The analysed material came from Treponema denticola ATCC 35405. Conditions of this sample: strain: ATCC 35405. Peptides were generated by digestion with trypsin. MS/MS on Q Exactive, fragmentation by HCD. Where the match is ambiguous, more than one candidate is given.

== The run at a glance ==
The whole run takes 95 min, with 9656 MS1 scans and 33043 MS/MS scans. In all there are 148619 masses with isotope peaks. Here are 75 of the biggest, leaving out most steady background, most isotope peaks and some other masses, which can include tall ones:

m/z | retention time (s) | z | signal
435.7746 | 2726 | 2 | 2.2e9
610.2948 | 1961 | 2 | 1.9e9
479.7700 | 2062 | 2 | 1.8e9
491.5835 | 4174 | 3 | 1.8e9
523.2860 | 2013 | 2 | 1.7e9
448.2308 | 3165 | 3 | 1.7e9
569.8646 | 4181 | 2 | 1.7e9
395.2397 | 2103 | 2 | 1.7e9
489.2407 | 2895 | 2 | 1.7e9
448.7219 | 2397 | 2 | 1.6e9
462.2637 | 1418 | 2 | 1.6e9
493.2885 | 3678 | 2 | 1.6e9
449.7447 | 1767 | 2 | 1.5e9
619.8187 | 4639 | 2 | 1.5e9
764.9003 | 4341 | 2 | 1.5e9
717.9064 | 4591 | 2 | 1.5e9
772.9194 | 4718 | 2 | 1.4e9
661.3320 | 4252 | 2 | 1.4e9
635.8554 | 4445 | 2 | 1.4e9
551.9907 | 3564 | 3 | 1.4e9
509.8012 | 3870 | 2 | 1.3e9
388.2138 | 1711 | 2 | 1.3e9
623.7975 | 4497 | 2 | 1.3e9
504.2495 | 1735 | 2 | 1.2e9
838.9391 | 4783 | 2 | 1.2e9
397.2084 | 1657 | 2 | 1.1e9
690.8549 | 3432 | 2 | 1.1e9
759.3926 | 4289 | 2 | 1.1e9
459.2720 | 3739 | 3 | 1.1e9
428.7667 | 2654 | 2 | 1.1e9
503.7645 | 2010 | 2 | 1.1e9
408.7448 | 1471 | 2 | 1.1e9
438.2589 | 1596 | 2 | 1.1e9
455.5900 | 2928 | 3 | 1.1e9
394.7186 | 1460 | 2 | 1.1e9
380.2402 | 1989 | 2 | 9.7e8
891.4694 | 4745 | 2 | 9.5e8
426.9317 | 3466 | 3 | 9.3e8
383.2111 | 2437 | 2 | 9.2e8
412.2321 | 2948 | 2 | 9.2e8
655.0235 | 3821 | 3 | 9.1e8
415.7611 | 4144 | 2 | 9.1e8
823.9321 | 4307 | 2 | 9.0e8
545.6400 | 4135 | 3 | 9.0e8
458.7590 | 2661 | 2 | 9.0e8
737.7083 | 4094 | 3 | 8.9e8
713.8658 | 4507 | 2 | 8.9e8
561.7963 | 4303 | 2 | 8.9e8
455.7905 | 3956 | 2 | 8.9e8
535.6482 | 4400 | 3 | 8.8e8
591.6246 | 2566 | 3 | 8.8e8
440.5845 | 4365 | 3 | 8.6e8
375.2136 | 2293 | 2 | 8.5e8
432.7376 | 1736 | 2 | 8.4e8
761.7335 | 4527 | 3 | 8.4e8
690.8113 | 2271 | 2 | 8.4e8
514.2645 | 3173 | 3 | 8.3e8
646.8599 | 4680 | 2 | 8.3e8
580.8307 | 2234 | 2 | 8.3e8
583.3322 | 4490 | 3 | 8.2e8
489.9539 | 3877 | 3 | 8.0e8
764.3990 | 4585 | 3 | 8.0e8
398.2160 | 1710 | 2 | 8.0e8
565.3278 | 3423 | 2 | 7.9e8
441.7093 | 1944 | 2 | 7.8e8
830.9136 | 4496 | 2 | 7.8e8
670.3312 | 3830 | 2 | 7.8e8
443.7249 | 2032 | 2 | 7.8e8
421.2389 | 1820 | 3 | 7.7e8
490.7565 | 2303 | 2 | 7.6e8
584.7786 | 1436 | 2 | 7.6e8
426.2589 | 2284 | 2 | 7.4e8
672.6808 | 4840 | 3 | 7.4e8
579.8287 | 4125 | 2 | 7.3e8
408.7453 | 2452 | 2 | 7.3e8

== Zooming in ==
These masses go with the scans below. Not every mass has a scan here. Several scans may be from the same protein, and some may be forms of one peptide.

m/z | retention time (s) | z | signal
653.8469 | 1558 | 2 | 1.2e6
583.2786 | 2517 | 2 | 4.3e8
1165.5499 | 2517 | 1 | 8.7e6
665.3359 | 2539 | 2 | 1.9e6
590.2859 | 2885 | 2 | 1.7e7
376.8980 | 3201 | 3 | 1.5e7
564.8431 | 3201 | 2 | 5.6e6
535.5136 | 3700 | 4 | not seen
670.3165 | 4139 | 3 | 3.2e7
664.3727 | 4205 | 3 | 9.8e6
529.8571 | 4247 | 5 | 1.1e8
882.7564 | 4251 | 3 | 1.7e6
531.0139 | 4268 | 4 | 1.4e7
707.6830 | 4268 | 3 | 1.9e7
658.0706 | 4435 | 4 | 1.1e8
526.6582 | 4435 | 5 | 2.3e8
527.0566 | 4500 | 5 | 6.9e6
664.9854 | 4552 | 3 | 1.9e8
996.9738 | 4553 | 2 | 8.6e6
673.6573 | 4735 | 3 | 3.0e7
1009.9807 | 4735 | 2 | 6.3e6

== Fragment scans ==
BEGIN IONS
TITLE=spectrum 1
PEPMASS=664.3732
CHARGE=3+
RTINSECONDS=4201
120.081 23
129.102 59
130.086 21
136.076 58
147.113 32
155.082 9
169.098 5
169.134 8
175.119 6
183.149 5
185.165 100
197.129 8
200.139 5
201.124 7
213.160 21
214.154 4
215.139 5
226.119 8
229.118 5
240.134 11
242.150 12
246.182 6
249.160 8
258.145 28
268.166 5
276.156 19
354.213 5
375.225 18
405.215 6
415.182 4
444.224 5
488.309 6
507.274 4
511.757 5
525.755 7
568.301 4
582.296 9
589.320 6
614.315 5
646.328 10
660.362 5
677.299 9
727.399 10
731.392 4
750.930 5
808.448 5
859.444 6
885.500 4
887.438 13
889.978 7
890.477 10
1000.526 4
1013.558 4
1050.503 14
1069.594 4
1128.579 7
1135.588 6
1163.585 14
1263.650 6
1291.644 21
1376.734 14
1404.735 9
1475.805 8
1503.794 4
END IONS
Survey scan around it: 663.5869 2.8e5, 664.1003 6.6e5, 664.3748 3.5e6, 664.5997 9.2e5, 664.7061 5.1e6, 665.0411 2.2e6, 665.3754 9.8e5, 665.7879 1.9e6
Annotated peaks: {"a2+": 185.165, "y1-H2O+": 129.102, "immonium Y": 136.076, "y1+": 147.113, "y2-H2O+": 258.145, "y1-NH3+": 130.086, "b2+": 213.160, "y2+": 276.156, "y3+": 375.225, "internal LQ": 242.150, "y14++ M+1": 890.477, "a12+": 1475.805, "y14++": 889.978, "internal VE-CO": 201.124, "y4+": 488.309, "internal YLQ": 405.215, "internal VE": 229.118, "y13++": 808.448, "y12++": 750.930, "internal LQ-CO": 214.154, "b12+": 1503.794}
Peptide: VIYDQNRPIYLQIVEK
Estimated confidence: 0.90
Competing matches: none found
From: Transcriptional regulator, GntR family (TDE_0168, Q73RC2)

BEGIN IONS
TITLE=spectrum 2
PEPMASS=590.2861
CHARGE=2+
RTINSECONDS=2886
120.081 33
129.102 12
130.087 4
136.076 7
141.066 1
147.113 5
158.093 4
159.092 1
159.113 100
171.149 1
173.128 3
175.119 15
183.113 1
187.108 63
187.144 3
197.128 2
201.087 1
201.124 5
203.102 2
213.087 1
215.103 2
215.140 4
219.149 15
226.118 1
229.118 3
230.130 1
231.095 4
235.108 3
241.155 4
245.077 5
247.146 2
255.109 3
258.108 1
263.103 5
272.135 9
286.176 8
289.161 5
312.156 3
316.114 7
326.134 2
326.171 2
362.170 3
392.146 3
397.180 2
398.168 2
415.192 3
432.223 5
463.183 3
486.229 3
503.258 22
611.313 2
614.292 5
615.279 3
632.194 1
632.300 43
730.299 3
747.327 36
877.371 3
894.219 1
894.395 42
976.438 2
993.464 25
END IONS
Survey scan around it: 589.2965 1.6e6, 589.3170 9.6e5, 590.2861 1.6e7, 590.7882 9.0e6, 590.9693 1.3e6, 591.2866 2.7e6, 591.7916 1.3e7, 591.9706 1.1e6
Annotated peaks: {"a2+": 159.113, "b2+": 187.108, "y5+": 632.300, "y7+": 894.395, "y6+": 747.327, "immonium F": 120.081, "y8+": 993.464, "y4+": 503.258, "y1+": 175.119, "internal VF-CO": 219.149, "y2-NH3+": 272.135, "b3+": 286.176, "internal DEA": 316.114, "y5-H2O+": 614.292, "y2+": 289.161, "y3+": 432.223, "internal FD": 263.103, "internal DE": 245.077, "y1-NH3+": 158.093, "internal FD-CO": 235.108, "internal FDE": 392.146, "y3-NH3+": 415.192, "y7-NH3+": 877.371, "internal FDEA": 463.183, "y5-NH3+": 615.279, "internal VFD": 362.170, "y4-NH3+": 486.229, "y6-NH3+": 730.299, "internal AE[Methyl]": 215.103, "y8-NH3+": 976.438, "internal VF": 247.146, "internal EA": 201.087, "internal E[Methyl]N": 258.108}
Peptide: SVVFDEAE[Methyl]NR
Estimated confidence: 0.90
Competing matches: none found
From: Ornithine carbamoyltransferase, catabolic (arcB, Q73P70)

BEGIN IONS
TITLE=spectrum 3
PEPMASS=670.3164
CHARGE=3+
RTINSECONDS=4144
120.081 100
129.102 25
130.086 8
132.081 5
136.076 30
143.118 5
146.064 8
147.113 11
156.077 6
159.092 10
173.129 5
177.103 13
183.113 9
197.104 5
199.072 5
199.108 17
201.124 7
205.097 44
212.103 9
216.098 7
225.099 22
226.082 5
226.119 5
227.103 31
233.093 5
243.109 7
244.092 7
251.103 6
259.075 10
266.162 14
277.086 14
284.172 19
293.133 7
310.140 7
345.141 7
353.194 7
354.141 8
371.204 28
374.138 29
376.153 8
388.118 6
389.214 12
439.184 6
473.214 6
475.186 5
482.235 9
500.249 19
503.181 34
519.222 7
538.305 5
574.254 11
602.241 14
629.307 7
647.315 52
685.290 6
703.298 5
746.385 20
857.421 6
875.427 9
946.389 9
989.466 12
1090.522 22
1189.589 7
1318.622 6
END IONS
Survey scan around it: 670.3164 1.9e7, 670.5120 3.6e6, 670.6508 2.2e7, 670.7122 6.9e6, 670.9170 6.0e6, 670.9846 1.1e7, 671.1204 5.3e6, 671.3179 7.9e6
Annotated peaks: {"immonium F": 120.081, "y5+": 647.315, "b2+": 205.097, "internal PEM[Oxidation]E": 503.181, "internal PE": 227.103, "internal PEM[Oxidation]": 374.138, "y3+": 371.204, "y1-H2O+": 129.102, "y9+": 1090.522, "internal SH": 225.099, "y6+": 746.385, "y2+": 284.172, "y4+": 500.249, "internal PE-CO": 199.108, "y2-H2O+": 266.162, "internal EM[Oxidation]": 277.086, "a2+": 177.103, "y8+": 989.466, "y1+": 147.113, "internal EM[Oxidation]-H2O": 259.075, "internal VT-H2O": 183.113, "y7+": 875.427, "y4-H2O+": 482.235, "internal M[Oxidation]EV": 376.153, "internal ESH": 354.141, "y1-NH3+": 130.086, "internal VT": 201.124, "internal TN": 216.098, "internal NE": 244.092, "y10+": 1189.589, "y5-H2O+": 629.307, "y3-H2O+": 353.194, "internal TNE": 345.141, "y11+": 1318.622, "y7-H2O+": 857.421, "internal VT-CO": 173.129, "internal PEM[Oxidation]EVT": 703.298, "internal SH-CO": 197.104, "internal NE-H2O": 226.082}
Peptide: FGLPEM[Oxidation]EVTNEVFESHK
Estimated confidence: 0.99
Competing matches: none found
From: Ornithine carbamoyltransferase, catabolic (arcB, Q73P70)

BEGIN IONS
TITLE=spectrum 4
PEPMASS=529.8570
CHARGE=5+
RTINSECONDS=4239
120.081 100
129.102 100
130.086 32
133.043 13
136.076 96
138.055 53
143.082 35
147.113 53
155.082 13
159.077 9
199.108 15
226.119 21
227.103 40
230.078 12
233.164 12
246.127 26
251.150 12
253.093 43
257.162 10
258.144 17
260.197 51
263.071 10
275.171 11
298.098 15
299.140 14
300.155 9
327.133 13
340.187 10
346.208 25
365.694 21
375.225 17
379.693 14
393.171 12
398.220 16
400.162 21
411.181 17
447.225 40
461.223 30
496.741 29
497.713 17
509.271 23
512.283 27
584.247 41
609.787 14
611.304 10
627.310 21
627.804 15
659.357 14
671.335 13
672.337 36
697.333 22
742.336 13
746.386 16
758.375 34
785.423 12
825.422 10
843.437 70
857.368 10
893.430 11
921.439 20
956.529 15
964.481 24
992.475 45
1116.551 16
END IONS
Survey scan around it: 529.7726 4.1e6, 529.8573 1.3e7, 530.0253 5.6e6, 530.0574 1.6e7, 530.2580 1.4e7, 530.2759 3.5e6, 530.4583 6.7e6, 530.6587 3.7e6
Annotated peaks: {"immonium F": 120.081, "y1-H2O+": 129.102, "y7+": 843.437, "y1+": 147.113, "y2+": 260.197, "internal PSFHD": 584.247, "internal DAIF": 447.225, "b2+": 143.082, "y1-NH3+": 130.086, "y4+": 512.283, "internal PSFHDL": 697.333, "y10++": 627.310, "internal FHD": 400.162, "b3-CH4SO+": 226.119, "y3+": 375.225, "internal LHC[Carbamidomethyl]": 411.181, "y6+": 746.386, "y9+": 1116.551, "internal FLH": 398.220, "y8+": 956.529, "y5+": 659.357, "immonium C(cam)": 133.043, "y7-H2O+": 825.422, "internal DAI": 300.155}
Peptide: AAM[Oxidation]DNADKDAIFLHC[Carbamidomethyl]LPSFHDLK
Estimated confidence: 0.99
Competing matches: none found
From: Ornithine carbamoyltransferase, catabolic (arcB, Q73P70)

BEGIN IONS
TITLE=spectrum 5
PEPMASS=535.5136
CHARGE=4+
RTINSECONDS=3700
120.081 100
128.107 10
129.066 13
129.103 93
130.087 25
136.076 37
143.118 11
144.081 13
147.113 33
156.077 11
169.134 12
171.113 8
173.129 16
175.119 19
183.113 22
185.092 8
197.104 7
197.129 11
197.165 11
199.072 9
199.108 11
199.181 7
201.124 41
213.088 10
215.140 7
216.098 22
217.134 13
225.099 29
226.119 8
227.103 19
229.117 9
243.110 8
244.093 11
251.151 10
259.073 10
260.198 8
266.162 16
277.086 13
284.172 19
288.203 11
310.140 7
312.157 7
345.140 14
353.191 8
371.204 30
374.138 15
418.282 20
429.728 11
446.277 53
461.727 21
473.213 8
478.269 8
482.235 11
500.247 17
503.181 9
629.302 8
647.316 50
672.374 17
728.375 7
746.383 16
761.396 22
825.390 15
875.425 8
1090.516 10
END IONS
Annotated peaks: {"immonium F": 120.081, "y1-H2O+": 129.103, "b4+": 446.277, "y5+": 647.316, "y1+": 147.113, "y3+": 371.204, "y1-NH3+": 130.087, "a4+": 418.282, "y2+": 284.172, "y4+": 500.247, "b6+": 672.374, "y6+": 746.383, "y2-H2O+": 266.162, "internal PEM[Oxidation]": 374.138, "internal TNE": 345.140, "y4-H2O+": 482.235, "y9+": 1090.516, "internal PEM[Oxidation]E": 503.181, "y5-H2O+": 629.302, "y3-H2O+": 353.191, "y7+": 875.425, "y6-H2O+": 728.375}
Peptide: KFGLPEM[Oxidation]EVTNEVFESHK at M+2
Estimated confidence: 0.99
Competing matches: none found
From: Ornithine carbamoyltransferase, catabolic (arcB, Q73P70)

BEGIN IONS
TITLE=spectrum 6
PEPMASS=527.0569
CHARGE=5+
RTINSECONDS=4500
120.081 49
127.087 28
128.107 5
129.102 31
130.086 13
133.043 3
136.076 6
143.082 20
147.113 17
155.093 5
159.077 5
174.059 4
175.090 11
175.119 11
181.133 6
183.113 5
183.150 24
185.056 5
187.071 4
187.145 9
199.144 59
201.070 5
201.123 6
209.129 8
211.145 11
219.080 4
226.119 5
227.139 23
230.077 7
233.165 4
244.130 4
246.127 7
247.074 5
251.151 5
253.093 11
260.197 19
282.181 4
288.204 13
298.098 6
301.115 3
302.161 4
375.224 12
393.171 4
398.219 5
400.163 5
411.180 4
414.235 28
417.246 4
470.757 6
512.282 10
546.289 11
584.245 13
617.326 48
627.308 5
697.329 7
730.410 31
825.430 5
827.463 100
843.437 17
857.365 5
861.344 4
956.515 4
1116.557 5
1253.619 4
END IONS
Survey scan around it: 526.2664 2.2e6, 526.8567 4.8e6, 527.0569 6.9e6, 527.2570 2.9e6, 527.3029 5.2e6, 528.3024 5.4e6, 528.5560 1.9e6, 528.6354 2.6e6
Annotated peaks: {"immonium F": 120.081, "y1-H2O+": 129.102, "b2+": 143.082, "y2+": 260.197, "y7+": 843.437, "y1+": 147.113, "internal PSFHD": 584.245, "y1-NH3+": 130.086, "y3+": 375.224, "y4+": 512.282, "internal PSFHDL": 697.329, "a3+": 246.127, "y10++": 627.308, "internal FLH": 398.219, "y9+": 1116.557, "internal FHD": 400.163, "y7-H2O+": 825.430, "internal LHC[Carbamidomethyl]": 411.180, "y8+": 956.515, "y10+": 1253.619, "internal DNA": 301.115, "immonium C(cam)": 133.043}
Peptide: AAMDNADKDAIFLHC[Carbamidomethyl]LPSFHDLK at M+2
Estimated confidence: 0.70
Competing matches: AAMDN[Deamidated]ADKDAIFLHC[Carbamidomethyl]LPSFHDLK at M+1, probability 0.20
From: Ornithine carbamoyltransferase, catabolic (arcB, Q73P70)

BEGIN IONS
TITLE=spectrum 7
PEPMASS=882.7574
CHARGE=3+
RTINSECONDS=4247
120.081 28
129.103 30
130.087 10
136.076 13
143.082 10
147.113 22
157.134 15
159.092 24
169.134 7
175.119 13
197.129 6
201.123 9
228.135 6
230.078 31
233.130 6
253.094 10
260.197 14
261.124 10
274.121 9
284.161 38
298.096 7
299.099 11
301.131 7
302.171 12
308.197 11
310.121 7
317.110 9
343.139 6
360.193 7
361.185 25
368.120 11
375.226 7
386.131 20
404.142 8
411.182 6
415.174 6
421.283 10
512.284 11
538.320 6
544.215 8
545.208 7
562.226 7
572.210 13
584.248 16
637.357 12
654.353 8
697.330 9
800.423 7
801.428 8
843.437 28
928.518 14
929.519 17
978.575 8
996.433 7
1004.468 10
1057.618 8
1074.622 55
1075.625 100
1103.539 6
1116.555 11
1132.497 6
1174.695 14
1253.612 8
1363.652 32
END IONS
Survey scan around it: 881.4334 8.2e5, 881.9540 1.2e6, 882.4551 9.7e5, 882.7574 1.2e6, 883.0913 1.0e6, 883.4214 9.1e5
Annotated peaks: {"y1-H2O+": 129.103, "immonium F": 120.081, "y7+": 843.437, "y1+": 147.113, "y2+": 260.197, "b6-H2O+": 572.210, "y9+": 1116.555, "y4+": 512.284, "b2+": 143.082, "y1-NH3+": 130.087, "y10+": 1253.612, "y3+": 375.226, "b11+": 1132.497}
Peptide: AAM[Oxidation]DNADKDAIFLHC[Carbamidomethyl]LPSFHDLK at M+1
Estimated confidence: 0.90
Competing matches: none found
From: Ornithine carbamoyltransferase, catabolic (arcB, Q73P70)

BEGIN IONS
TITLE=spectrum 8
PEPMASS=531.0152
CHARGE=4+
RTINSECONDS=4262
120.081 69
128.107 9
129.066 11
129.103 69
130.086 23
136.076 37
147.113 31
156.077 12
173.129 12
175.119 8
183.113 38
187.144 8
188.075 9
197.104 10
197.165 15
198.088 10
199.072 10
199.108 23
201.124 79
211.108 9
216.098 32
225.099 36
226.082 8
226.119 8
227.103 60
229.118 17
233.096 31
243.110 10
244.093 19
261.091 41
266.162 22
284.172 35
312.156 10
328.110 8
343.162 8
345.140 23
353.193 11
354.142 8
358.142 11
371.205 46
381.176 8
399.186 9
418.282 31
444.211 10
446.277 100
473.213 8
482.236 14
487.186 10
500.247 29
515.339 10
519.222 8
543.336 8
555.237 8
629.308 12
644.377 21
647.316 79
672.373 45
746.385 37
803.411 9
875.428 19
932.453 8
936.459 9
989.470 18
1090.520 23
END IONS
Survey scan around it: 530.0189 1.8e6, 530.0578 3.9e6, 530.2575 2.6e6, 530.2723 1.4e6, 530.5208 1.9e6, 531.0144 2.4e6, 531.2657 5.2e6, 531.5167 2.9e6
Against scan 3, this peptide measures about 112.10 Da heavier. Recurring here: scan 3's y2+, y3+, y4+, y5+, y6+, y7+, y8+ and y9+.
Annotated peaks: {"b4+": 446.277, "y5+": 647.316, "internal VT": 201.124, "immonium F": 120.081, "y1-H2O+": 129.103, "internal PE": 227.103, "y3+": 371.205, "b6+": 672.373, "internal EM": 261.091, "internal VT-H2O": 183.113, "y6+": 746.385, "internal SH": 225.099, "y2+": 284.172, "internal TN": 216.098, "y1+": 147.113, "a4+": 418.282, "internal EM-CO": 233.096, "y4+": 500.247, "y9+": 1090.520, "internal TNE": 345.140, "y1-NH3+": 130.086, "internal PE-CO": 199.108, "y2-H2O+": 266.162, "a6+": 644.377, "internal NE": 244.093, "y7+": 875.428, "y8+": 989.470, "internal EV": 229.118, "y4-H2O+": 482.236, "internal VT-CO": 173.129, "y5-H2O+": 629.308, "internal PEM": 358.142, "y3-H2O+": 353.193, "internal PEME": 487.186, "internal EVTN": 444.211, "internal SH-CO": 197.104, "internal TN-H2O": 198.088, "b7+": 803.411, "internal EV-H2O": 211.108, "internal ESH": 354.142, "internal NEV": 343.162, "b8+": 932.453, "internal NE-H2O": 226.082}
Peptide: KFGLPEMEVTNEVFESHK
Estimated confidence: 0.99
Competing matches: none found
From: Ornithine carbamoyltransferase, catabolic (arcB, Q73P70)

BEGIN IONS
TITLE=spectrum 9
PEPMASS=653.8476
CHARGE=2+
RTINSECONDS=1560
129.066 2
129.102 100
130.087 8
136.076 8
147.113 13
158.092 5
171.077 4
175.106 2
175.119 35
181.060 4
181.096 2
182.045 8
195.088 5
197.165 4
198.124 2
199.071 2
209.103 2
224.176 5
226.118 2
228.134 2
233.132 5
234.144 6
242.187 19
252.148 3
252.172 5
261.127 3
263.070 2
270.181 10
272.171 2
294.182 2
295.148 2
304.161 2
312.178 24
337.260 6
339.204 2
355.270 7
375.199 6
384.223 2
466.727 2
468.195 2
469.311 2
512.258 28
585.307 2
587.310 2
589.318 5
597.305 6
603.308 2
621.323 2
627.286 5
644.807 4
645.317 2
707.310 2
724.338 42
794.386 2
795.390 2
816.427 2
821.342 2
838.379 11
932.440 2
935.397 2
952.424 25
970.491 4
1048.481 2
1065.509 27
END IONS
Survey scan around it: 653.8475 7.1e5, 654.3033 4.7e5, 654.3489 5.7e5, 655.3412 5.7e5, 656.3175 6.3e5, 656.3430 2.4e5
Annotated peaks: {"y6+": 724.338, "y1+": 175.119, "y4+": 512.258, "y9+": 1065.509, "y8+": 952.424, "y2+": 312.178, "b2+": 242.187, "y7+": 838.379, "b3+": 355.270, "b3-H2O+": 337.260, "y10++": 597.305, "b2-H2O+": 224.176, "y5+": 627.286, "y1-NH3+": 158.092, "y8-NH3+": 935.397, "y6-NH3+": 707.310, "y2-NH3+": 295.148, "internal IN": 228.134, "b4+": 469.311, "y9-NH3+": 1048.481}
Peptide: LKINNPDAEHR
Estimated confidence: 0.99
Competing matches: none found
From: Transcriptional regulator, GntR family (TDE_0168, Q73RC2)

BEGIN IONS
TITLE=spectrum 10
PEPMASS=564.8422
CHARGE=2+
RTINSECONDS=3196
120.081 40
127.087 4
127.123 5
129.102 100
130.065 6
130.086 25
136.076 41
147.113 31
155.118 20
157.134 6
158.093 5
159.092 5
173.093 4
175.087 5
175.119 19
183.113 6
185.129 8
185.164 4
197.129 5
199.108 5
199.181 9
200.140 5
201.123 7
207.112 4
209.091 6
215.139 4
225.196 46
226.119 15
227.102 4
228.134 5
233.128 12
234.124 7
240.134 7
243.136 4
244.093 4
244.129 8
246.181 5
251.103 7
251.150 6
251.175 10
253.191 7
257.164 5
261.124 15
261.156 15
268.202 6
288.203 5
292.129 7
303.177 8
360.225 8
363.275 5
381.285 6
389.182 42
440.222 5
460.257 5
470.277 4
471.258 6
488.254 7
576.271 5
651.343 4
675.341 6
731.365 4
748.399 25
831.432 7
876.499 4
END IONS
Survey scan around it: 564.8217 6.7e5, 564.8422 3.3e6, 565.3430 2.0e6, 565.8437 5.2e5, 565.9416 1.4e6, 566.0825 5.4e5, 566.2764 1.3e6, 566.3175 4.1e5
Annotated peaks: {"y1-H2O+": 129.102, "a2+": 225.196, "internal PYQ": 389.182, "immonium Y": 136.076, "y1+": 147.113, "y6+": 748.399, "y1-NH3+": 130.086, "y2+": 261.156, "y2-NH3+": 244.129, "y3+": 360.225, "internal PYQV": 488.254, "b2+": 253.191, "b3+": 381.285, "y4-NH3+": 471.258, "b3-H2O+": 363.275, "y7+": 876.499, "y6-NH3+": 731.365, "y5+": 651.343}
Peptide: [Delta:H(2)C(2)]-LLKPYQVNK
Estimated confidence: 0.85
Competing matches: another sequence or form, probability 0.15
From: Ornithine carbamoyltransferase, catabolic (arcB, Q73P70)

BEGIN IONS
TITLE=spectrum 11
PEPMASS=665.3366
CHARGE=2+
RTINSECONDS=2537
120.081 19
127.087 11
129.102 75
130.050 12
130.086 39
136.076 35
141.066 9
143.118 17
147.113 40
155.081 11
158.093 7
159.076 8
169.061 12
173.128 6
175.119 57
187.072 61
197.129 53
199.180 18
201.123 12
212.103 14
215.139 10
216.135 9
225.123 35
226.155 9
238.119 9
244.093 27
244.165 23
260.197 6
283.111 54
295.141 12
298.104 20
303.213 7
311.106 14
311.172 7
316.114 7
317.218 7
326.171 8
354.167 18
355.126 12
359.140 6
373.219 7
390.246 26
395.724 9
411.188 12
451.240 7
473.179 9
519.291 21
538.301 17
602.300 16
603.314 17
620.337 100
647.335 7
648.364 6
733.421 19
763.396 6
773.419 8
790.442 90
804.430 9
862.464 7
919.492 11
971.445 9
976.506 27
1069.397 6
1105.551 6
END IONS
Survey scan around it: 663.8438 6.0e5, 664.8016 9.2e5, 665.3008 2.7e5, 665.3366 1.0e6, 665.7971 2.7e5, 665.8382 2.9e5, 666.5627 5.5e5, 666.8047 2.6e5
Annotated peaks: {"y5+": 620.337, "y7+": 790.442, "internal EG": 187.072, "y1+": 175.119, "a2+": 197.129, "b2+": 225.123, "y9+": 976.506, "internal GEG": 244.093, "y3+": 390.246, "y4+": 519.291, "internal EGE-H2O": 298.104, "y6+": 733.421, "b3+": 354.167, "y5-NH3+": 603.314, "b4+": 411.188, "internal EG-H2O": 169.061, "y8+": 919.492, "internal IT": 215.139, "y7++": 395.724, "internal SK": 216.135, "internal EG-CO": 159.076, "y7-NH3+": 773.419, "a3+": 326.171, "y1-NH3+": 158.093, "internal EGE": 316.114, "y3-NH3+": 373.219, "y8-H2O++": 451.240, "y2+": 303.213, "y10+": 1105.551}
Peptide: [Gln->pyro-Glu]-QLEGEGITESKR
Estimated confidence: 0.99
Competing matches: none found
From: Transcriptional regulator, GntR family (TDE_0168, Q73RC2)

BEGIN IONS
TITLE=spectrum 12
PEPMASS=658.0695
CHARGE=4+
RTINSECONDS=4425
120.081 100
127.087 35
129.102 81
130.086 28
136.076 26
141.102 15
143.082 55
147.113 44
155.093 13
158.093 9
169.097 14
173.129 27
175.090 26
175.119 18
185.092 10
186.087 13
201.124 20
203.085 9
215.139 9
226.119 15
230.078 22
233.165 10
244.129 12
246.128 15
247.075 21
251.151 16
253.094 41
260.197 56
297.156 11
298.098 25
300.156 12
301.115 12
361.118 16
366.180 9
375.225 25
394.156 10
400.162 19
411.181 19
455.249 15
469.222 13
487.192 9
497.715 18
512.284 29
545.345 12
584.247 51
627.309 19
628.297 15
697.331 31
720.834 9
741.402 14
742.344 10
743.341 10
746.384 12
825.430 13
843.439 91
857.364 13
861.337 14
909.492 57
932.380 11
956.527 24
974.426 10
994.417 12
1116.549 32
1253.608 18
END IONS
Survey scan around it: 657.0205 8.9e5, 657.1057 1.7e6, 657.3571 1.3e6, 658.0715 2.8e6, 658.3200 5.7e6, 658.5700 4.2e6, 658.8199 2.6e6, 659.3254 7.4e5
Relative to scan 4, the neutral mass is about 16.00 Da lighter. Recurring here: that scan's y2+, y3+, y4+, y6+, y7+, y8+, y9+ and y10++.
Annotated peaks: {"immonium F": 120.081, "y7+": 843.439, "y1-H2O+": 129.102, "y2+": 260.197, "b2+": 143.082, "internal PSFHD": 584.247, "y1+": 147.113, "y9+": 1116.549, "internal PSFHDL": 697.331, "y4+": 512.284, "y1-NH3+": 130.086, "y3+": 375.225, "y8+": 956.527, "y10++": 627.309, "internal FHD": 400.162, "internal LHC[Carbamidomethyl]": 411.181, "y10+": 1253.608, "internal MDN": 361.118, "a3+": 246.128, "internal PSFH": 469.222, "y7-H2O+": 825.430, "y6+": 746.384, "internal DAI": 300.156, "internal DNA": 301.115, "b9+": 932.380, "internal SFHD": 487.192, "internal HDL": 366.180}
Peptide: AAMDNADKDAIFLHC[Carbamidomethyl]LPSFHDLK
Estimated confidence: 0.99
Competing matches: none found
From: Ornithine carbamoyltransferase, catabolic (arcB, Q73P70)

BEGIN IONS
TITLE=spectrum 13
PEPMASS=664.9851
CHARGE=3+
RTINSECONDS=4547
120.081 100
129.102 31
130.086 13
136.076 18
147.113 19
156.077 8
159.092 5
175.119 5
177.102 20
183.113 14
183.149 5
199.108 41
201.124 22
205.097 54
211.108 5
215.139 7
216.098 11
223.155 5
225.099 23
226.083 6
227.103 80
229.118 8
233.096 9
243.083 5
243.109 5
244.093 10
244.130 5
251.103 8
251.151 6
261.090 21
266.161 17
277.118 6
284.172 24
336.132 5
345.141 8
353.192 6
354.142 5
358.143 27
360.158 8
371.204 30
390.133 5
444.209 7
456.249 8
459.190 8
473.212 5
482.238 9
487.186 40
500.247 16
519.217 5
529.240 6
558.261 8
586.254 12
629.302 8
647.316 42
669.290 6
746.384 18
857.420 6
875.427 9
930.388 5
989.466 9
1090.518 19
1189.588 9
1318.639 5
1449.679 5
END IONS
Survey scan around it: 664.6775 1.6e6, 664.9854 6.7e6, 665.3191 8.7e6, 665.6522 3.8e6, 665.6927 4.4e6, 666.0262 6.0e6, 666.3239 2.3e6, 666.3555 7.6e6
Compared with scan 3, this peptide measures about 15.99 Da lighter. Shared peaks include scan 3's y4+, y5+, y6+, y7+, y8+, y9+, y10+ and y11+.
Annotated peaks: {"immonium F": 120.081, "internal PE": 227.103, "b2+": 205.097, "y5+": 647.316, "internal PE-CO": 199.108, "internal PEME": 487.186, "y1-H2O+": 129.102, "y3+": 371.204, "internal PEM": 358.143, "y2+": 284.172, "internal SH": 225.099, "internal VT": 201.124, "internal EM": 261.090, "a2+": 177.102, "y1+": 147.113, "y9+": 1090.518, "y6+": 746.384, "y2-H2O+": 266.161, "y4+": 500.247, "internal VT-H2O": 183.113, "y1-NH3+": 130.086, "internal PEMEV": 586.254, "internal TN": 216.098, "internal NE": 244.093, "y7+": 875.427, "internal EM-CO": 233.096, "y8+": 989.466, "y10+": 1189.588, "y4-H2O+": 482.238, "internal EV": 229.118, "internal TNE": 345.141, "y5-H2O+": 629.302, "internal MEV": 360.158, "internal EVTN": 444.209, "internal NE-H2O": 226.083, "y3-H2O+": 353.192, "internal FE": 277.118, "y7-H2O+": 857.420, "internal EV-H2O": 211.108, "y11+": 1318.639, "internal EME": 390.133, "y12+": 1449.679, "internal ESH": 354.142, "internal ESH-H2O": 336.132}
Peptide: FGLPEMEVTNEVFESHK
Estimated confidence: 0.99
Competing matches: none found
From: Ornithine carbamoyltransferase, catabolic (arcB, Q73P70)

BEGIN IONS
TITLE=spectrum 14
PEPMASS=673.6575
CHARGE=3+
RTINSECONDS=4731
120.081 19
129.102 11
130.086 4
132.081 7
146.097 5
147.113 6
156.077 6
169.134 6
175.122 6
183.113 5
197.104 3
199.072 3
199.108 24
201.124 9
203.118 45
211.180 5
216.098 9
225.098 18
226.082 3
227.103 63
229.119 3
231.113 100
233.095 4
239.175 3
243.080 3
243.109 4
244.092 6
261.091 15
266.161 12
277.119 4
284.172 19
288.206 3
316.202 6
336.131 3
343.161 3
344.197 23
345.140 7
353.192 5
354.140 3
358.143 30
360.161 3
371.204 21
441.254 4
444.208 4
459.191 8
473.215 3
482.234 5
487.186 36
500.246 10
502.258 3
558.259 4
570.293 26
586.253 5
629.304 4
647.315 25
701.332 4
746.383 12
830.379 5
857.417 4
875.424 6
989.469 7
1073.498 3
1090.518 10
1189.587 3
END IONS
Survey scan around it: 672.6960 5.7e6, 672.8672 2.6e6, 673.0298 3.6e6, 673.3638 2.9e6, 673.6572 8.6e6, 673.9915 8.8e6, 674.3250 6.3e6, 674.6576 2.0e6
Relative to scan 13, the neutral mass is about 26.02 Da heavier. Shared peaks include that scan's y3+, y4+, y5+, y6+, y7+, y8+, y9+ and y10+. Moved by the same mass: scan 13's b2+ to 231.113.
Annotated peaks: {"b2+": 231.113, "internal PE": 227.103, "a2+": 203.118, "internal PEME": 487.186, "internal PEM": 358.143, "b5+": 570.293, "y5+": 647.315, "internal PE-CO": 199.108, "b3+": 344.197, "y3+": 371.204, "immonium F": 120.081, "y2+": 284.172, "internal SH": 225.098, "internal EM": 261.091, "y2-H2O+": 266.161, "y6+": 746.383, "y1-H2O+": 129.102, "y9+": 1090.518, "y4+": 500.246, "internal VT": 201.124, "internal TN": 216.098, "y8+": 989.469, "internal TNE": 345.140, "y1+": 147.113, "y7+": 875.424, "internal NE": 244.092, "a3+": 316.202, "internal VT-H2O": 183.113, "internal PEMEV": 586.253, "a1+": 146.097, "y4-H2O+": 482.234, "y3-H2O+": 353.192, "b7+": 830.379, "b6+": 701.332, "b4+": 441.254, "internal EM-CO": 233.095, "y5-H2O+": 629.304, "y7-H2O+": 857.417, "y1-NH3+": 130.086, "internal EVTN": 444.208, "internal FE": 277.119, "internal SH-CO": 197.104, "internal NEV": 343.161, "internal MEV": 360.161, "y10+": 1189.587, "internal EV": 229.119, "internal NE-H2O": 226.082, "internal ESH-H2O": 336.131, "internal ESH": 354.140, "y9-NH3+": 1073.498, "internal EM-H2O": 243.080}
Peptide: [Delta:H(2)C(2)]-FGLPEMEVTNEVFESHK
Estimated confidence: 0.90
Competing matches: none found
From: Ornithine carbamoyltransferase, catabolic (arcB, Q73P70)

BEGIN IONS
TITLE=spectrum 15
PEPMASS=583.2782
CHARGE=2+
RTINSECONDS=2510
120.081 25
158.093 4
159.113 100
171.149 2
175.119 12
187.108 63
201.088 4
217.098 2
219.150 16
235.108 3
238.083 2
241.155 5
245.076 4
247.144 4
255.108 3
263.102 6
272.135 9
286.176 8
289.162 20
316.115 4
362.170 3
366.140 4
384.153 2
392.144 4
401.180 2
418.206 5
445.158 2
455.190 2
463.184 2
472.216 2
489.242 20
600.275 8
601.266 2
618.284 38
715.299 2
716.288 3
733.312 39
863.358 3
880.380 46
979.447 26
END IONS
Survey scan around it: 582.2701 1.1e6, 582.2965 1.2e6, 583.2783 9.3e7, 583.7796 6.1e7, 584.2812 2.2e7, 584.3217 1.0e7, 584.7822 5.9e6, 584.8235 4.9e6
Against scan 2, this peptide measures about 14.02 Da lighter. Shared peaks include that scan's b2+, b3+, y1+ and y2+. Shifted by that mass: that scan's y3+ to 418.206, y4+ to 489.242, y5+ to 618.284, y6+ to 733.312, y7+ to 880.380.
Annotated peaks: {"a2+": 159.113, "b2+": 187.108, "y7+": 880.380, "y6+": 733.312, "y5+": 618.284, "y8+": 979.447, "immonium F": 120.081, "y4+": 489.242, "y2+": 289.162, "internal VF-CO": 219.150, "y1+": 175.119, "y2-NH3+": 272.135, "b3+": 286.176, "y5-H2O+": 600.275, "internal FD": 263.102, "y3+": 418.206, "internal VF": 247.144, "y1-NH3+": 158.093, "internal FDE": 392.144, "internal DEA": 316.115, "internal DE": 245.076, "internal EA": 201.088, "internal FD-CO": 235.108, "y6-NH3+": 716.288, "internal VFD": 362.170, "y7-NH3+": 863.358, "y4-NH3+": 472.216, "internal FDEA": 463.184, "y3-NH3+": 401.180, "y6-H2O+": 715.299, "internal DEAE": 445.158}
Peptide: SVVFDEAENR
Estimated confidence: 0.99
Competing matches: none found
From: Ornithine carbamoyltransferase, catabolic (arcB, Q73P70)

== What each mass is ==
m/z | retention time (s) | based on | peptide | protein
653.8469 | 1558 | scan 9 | LKINNPDAEHR | Transcriptional regulator, GntR family (Q73RC2)
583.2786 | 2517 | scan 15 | SVVFDEAENR | arcB
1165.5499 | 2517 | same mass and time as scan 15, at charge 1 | SVVFDEAENR | arcB
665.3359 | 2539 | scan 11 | [Gln->pyro-Glu]-QLEGEGITESKR | Transcriptional regulator, GntR family (Q73RC2)
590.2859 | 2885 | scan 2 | SVVFDEAE[Methyl]NR | arcB
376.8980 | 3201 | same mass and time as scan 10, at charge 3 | [Delta:H(2)C(2)]-LLKPYQVNK | arcB
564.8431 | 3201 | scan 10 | [Delta:H(2)C(2)]-LLKPYQVNK | arcB
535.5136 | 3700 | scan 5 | KFGLPEM[Oxidation]EVTNEVFESHK at M+2 | arcB
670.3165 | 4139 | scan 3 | FGLPEM[Oxidation]EVTNEVFESHK | arcB
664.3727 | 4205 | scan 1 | VIYDQNRPIYLQIVEK | Transcriptional regulator, GntR family (Q73RC2)
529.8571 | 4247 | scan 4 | AAM[Oxidation]DNADKDAIFLHC[Carbamidomethyl]LPSFHDLK | arcB
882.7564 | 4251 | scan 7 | AAM[Oxidation]DNADKDAIFLHC[Carbamidomethyl]LPSFHDLK at M+1 | arcB
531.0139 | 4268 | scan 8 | KFGLPEMEVTNEVFESHK | arcB
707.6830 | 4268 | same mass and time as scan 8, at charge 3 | KFGLPEMEVTNEVFESHK | arcB
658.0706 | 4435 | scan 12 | AAMDNADKDAIFLHC[Carbamidomethyl]LPSFHDLK | arcB
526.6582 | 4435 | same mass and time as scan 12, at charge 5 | AAMDNADKDAIFLHC[Carbamidomethyl]LPSFHDLK | arcB
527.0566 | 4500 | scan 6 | AAMDNADKDAIFLHC[Carbamidomethyl]LPSFHDLK at M+2 (uncertain) | arcB
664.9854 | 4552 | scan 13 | FGLPEMEVTNEVFESHK | arcB
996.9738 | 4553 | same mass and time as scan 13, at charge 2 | FGLPEMEVTNEVFESHK | arcB
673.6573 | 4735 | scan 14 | [Delta:H(2)C(2)]-FGLPEMEVTNEVFESHK | arcB
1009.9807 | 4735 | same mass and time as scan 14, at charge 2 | [Delta:H(2)C(2)]-FGLPEMEVTNEVFESHK | arcB

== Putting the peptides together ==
- Scans 1, 9 and 11: 3 peptides of Transcriptional regulator, GntR family (TDE_0168, Q73RC2). These scans cover residues 3-18, 57-68 and 118-128 of its 133 residues.
- Scans 2, 3, 4, 5, 6, 7, 8, 10, 12, 13, 14 and 15: 5 peptides of Ornithine carbamoyltransferase, catabolic (arcB, Q73P70). These scans cover residues 257-288 and 298-325 of its 338 residues.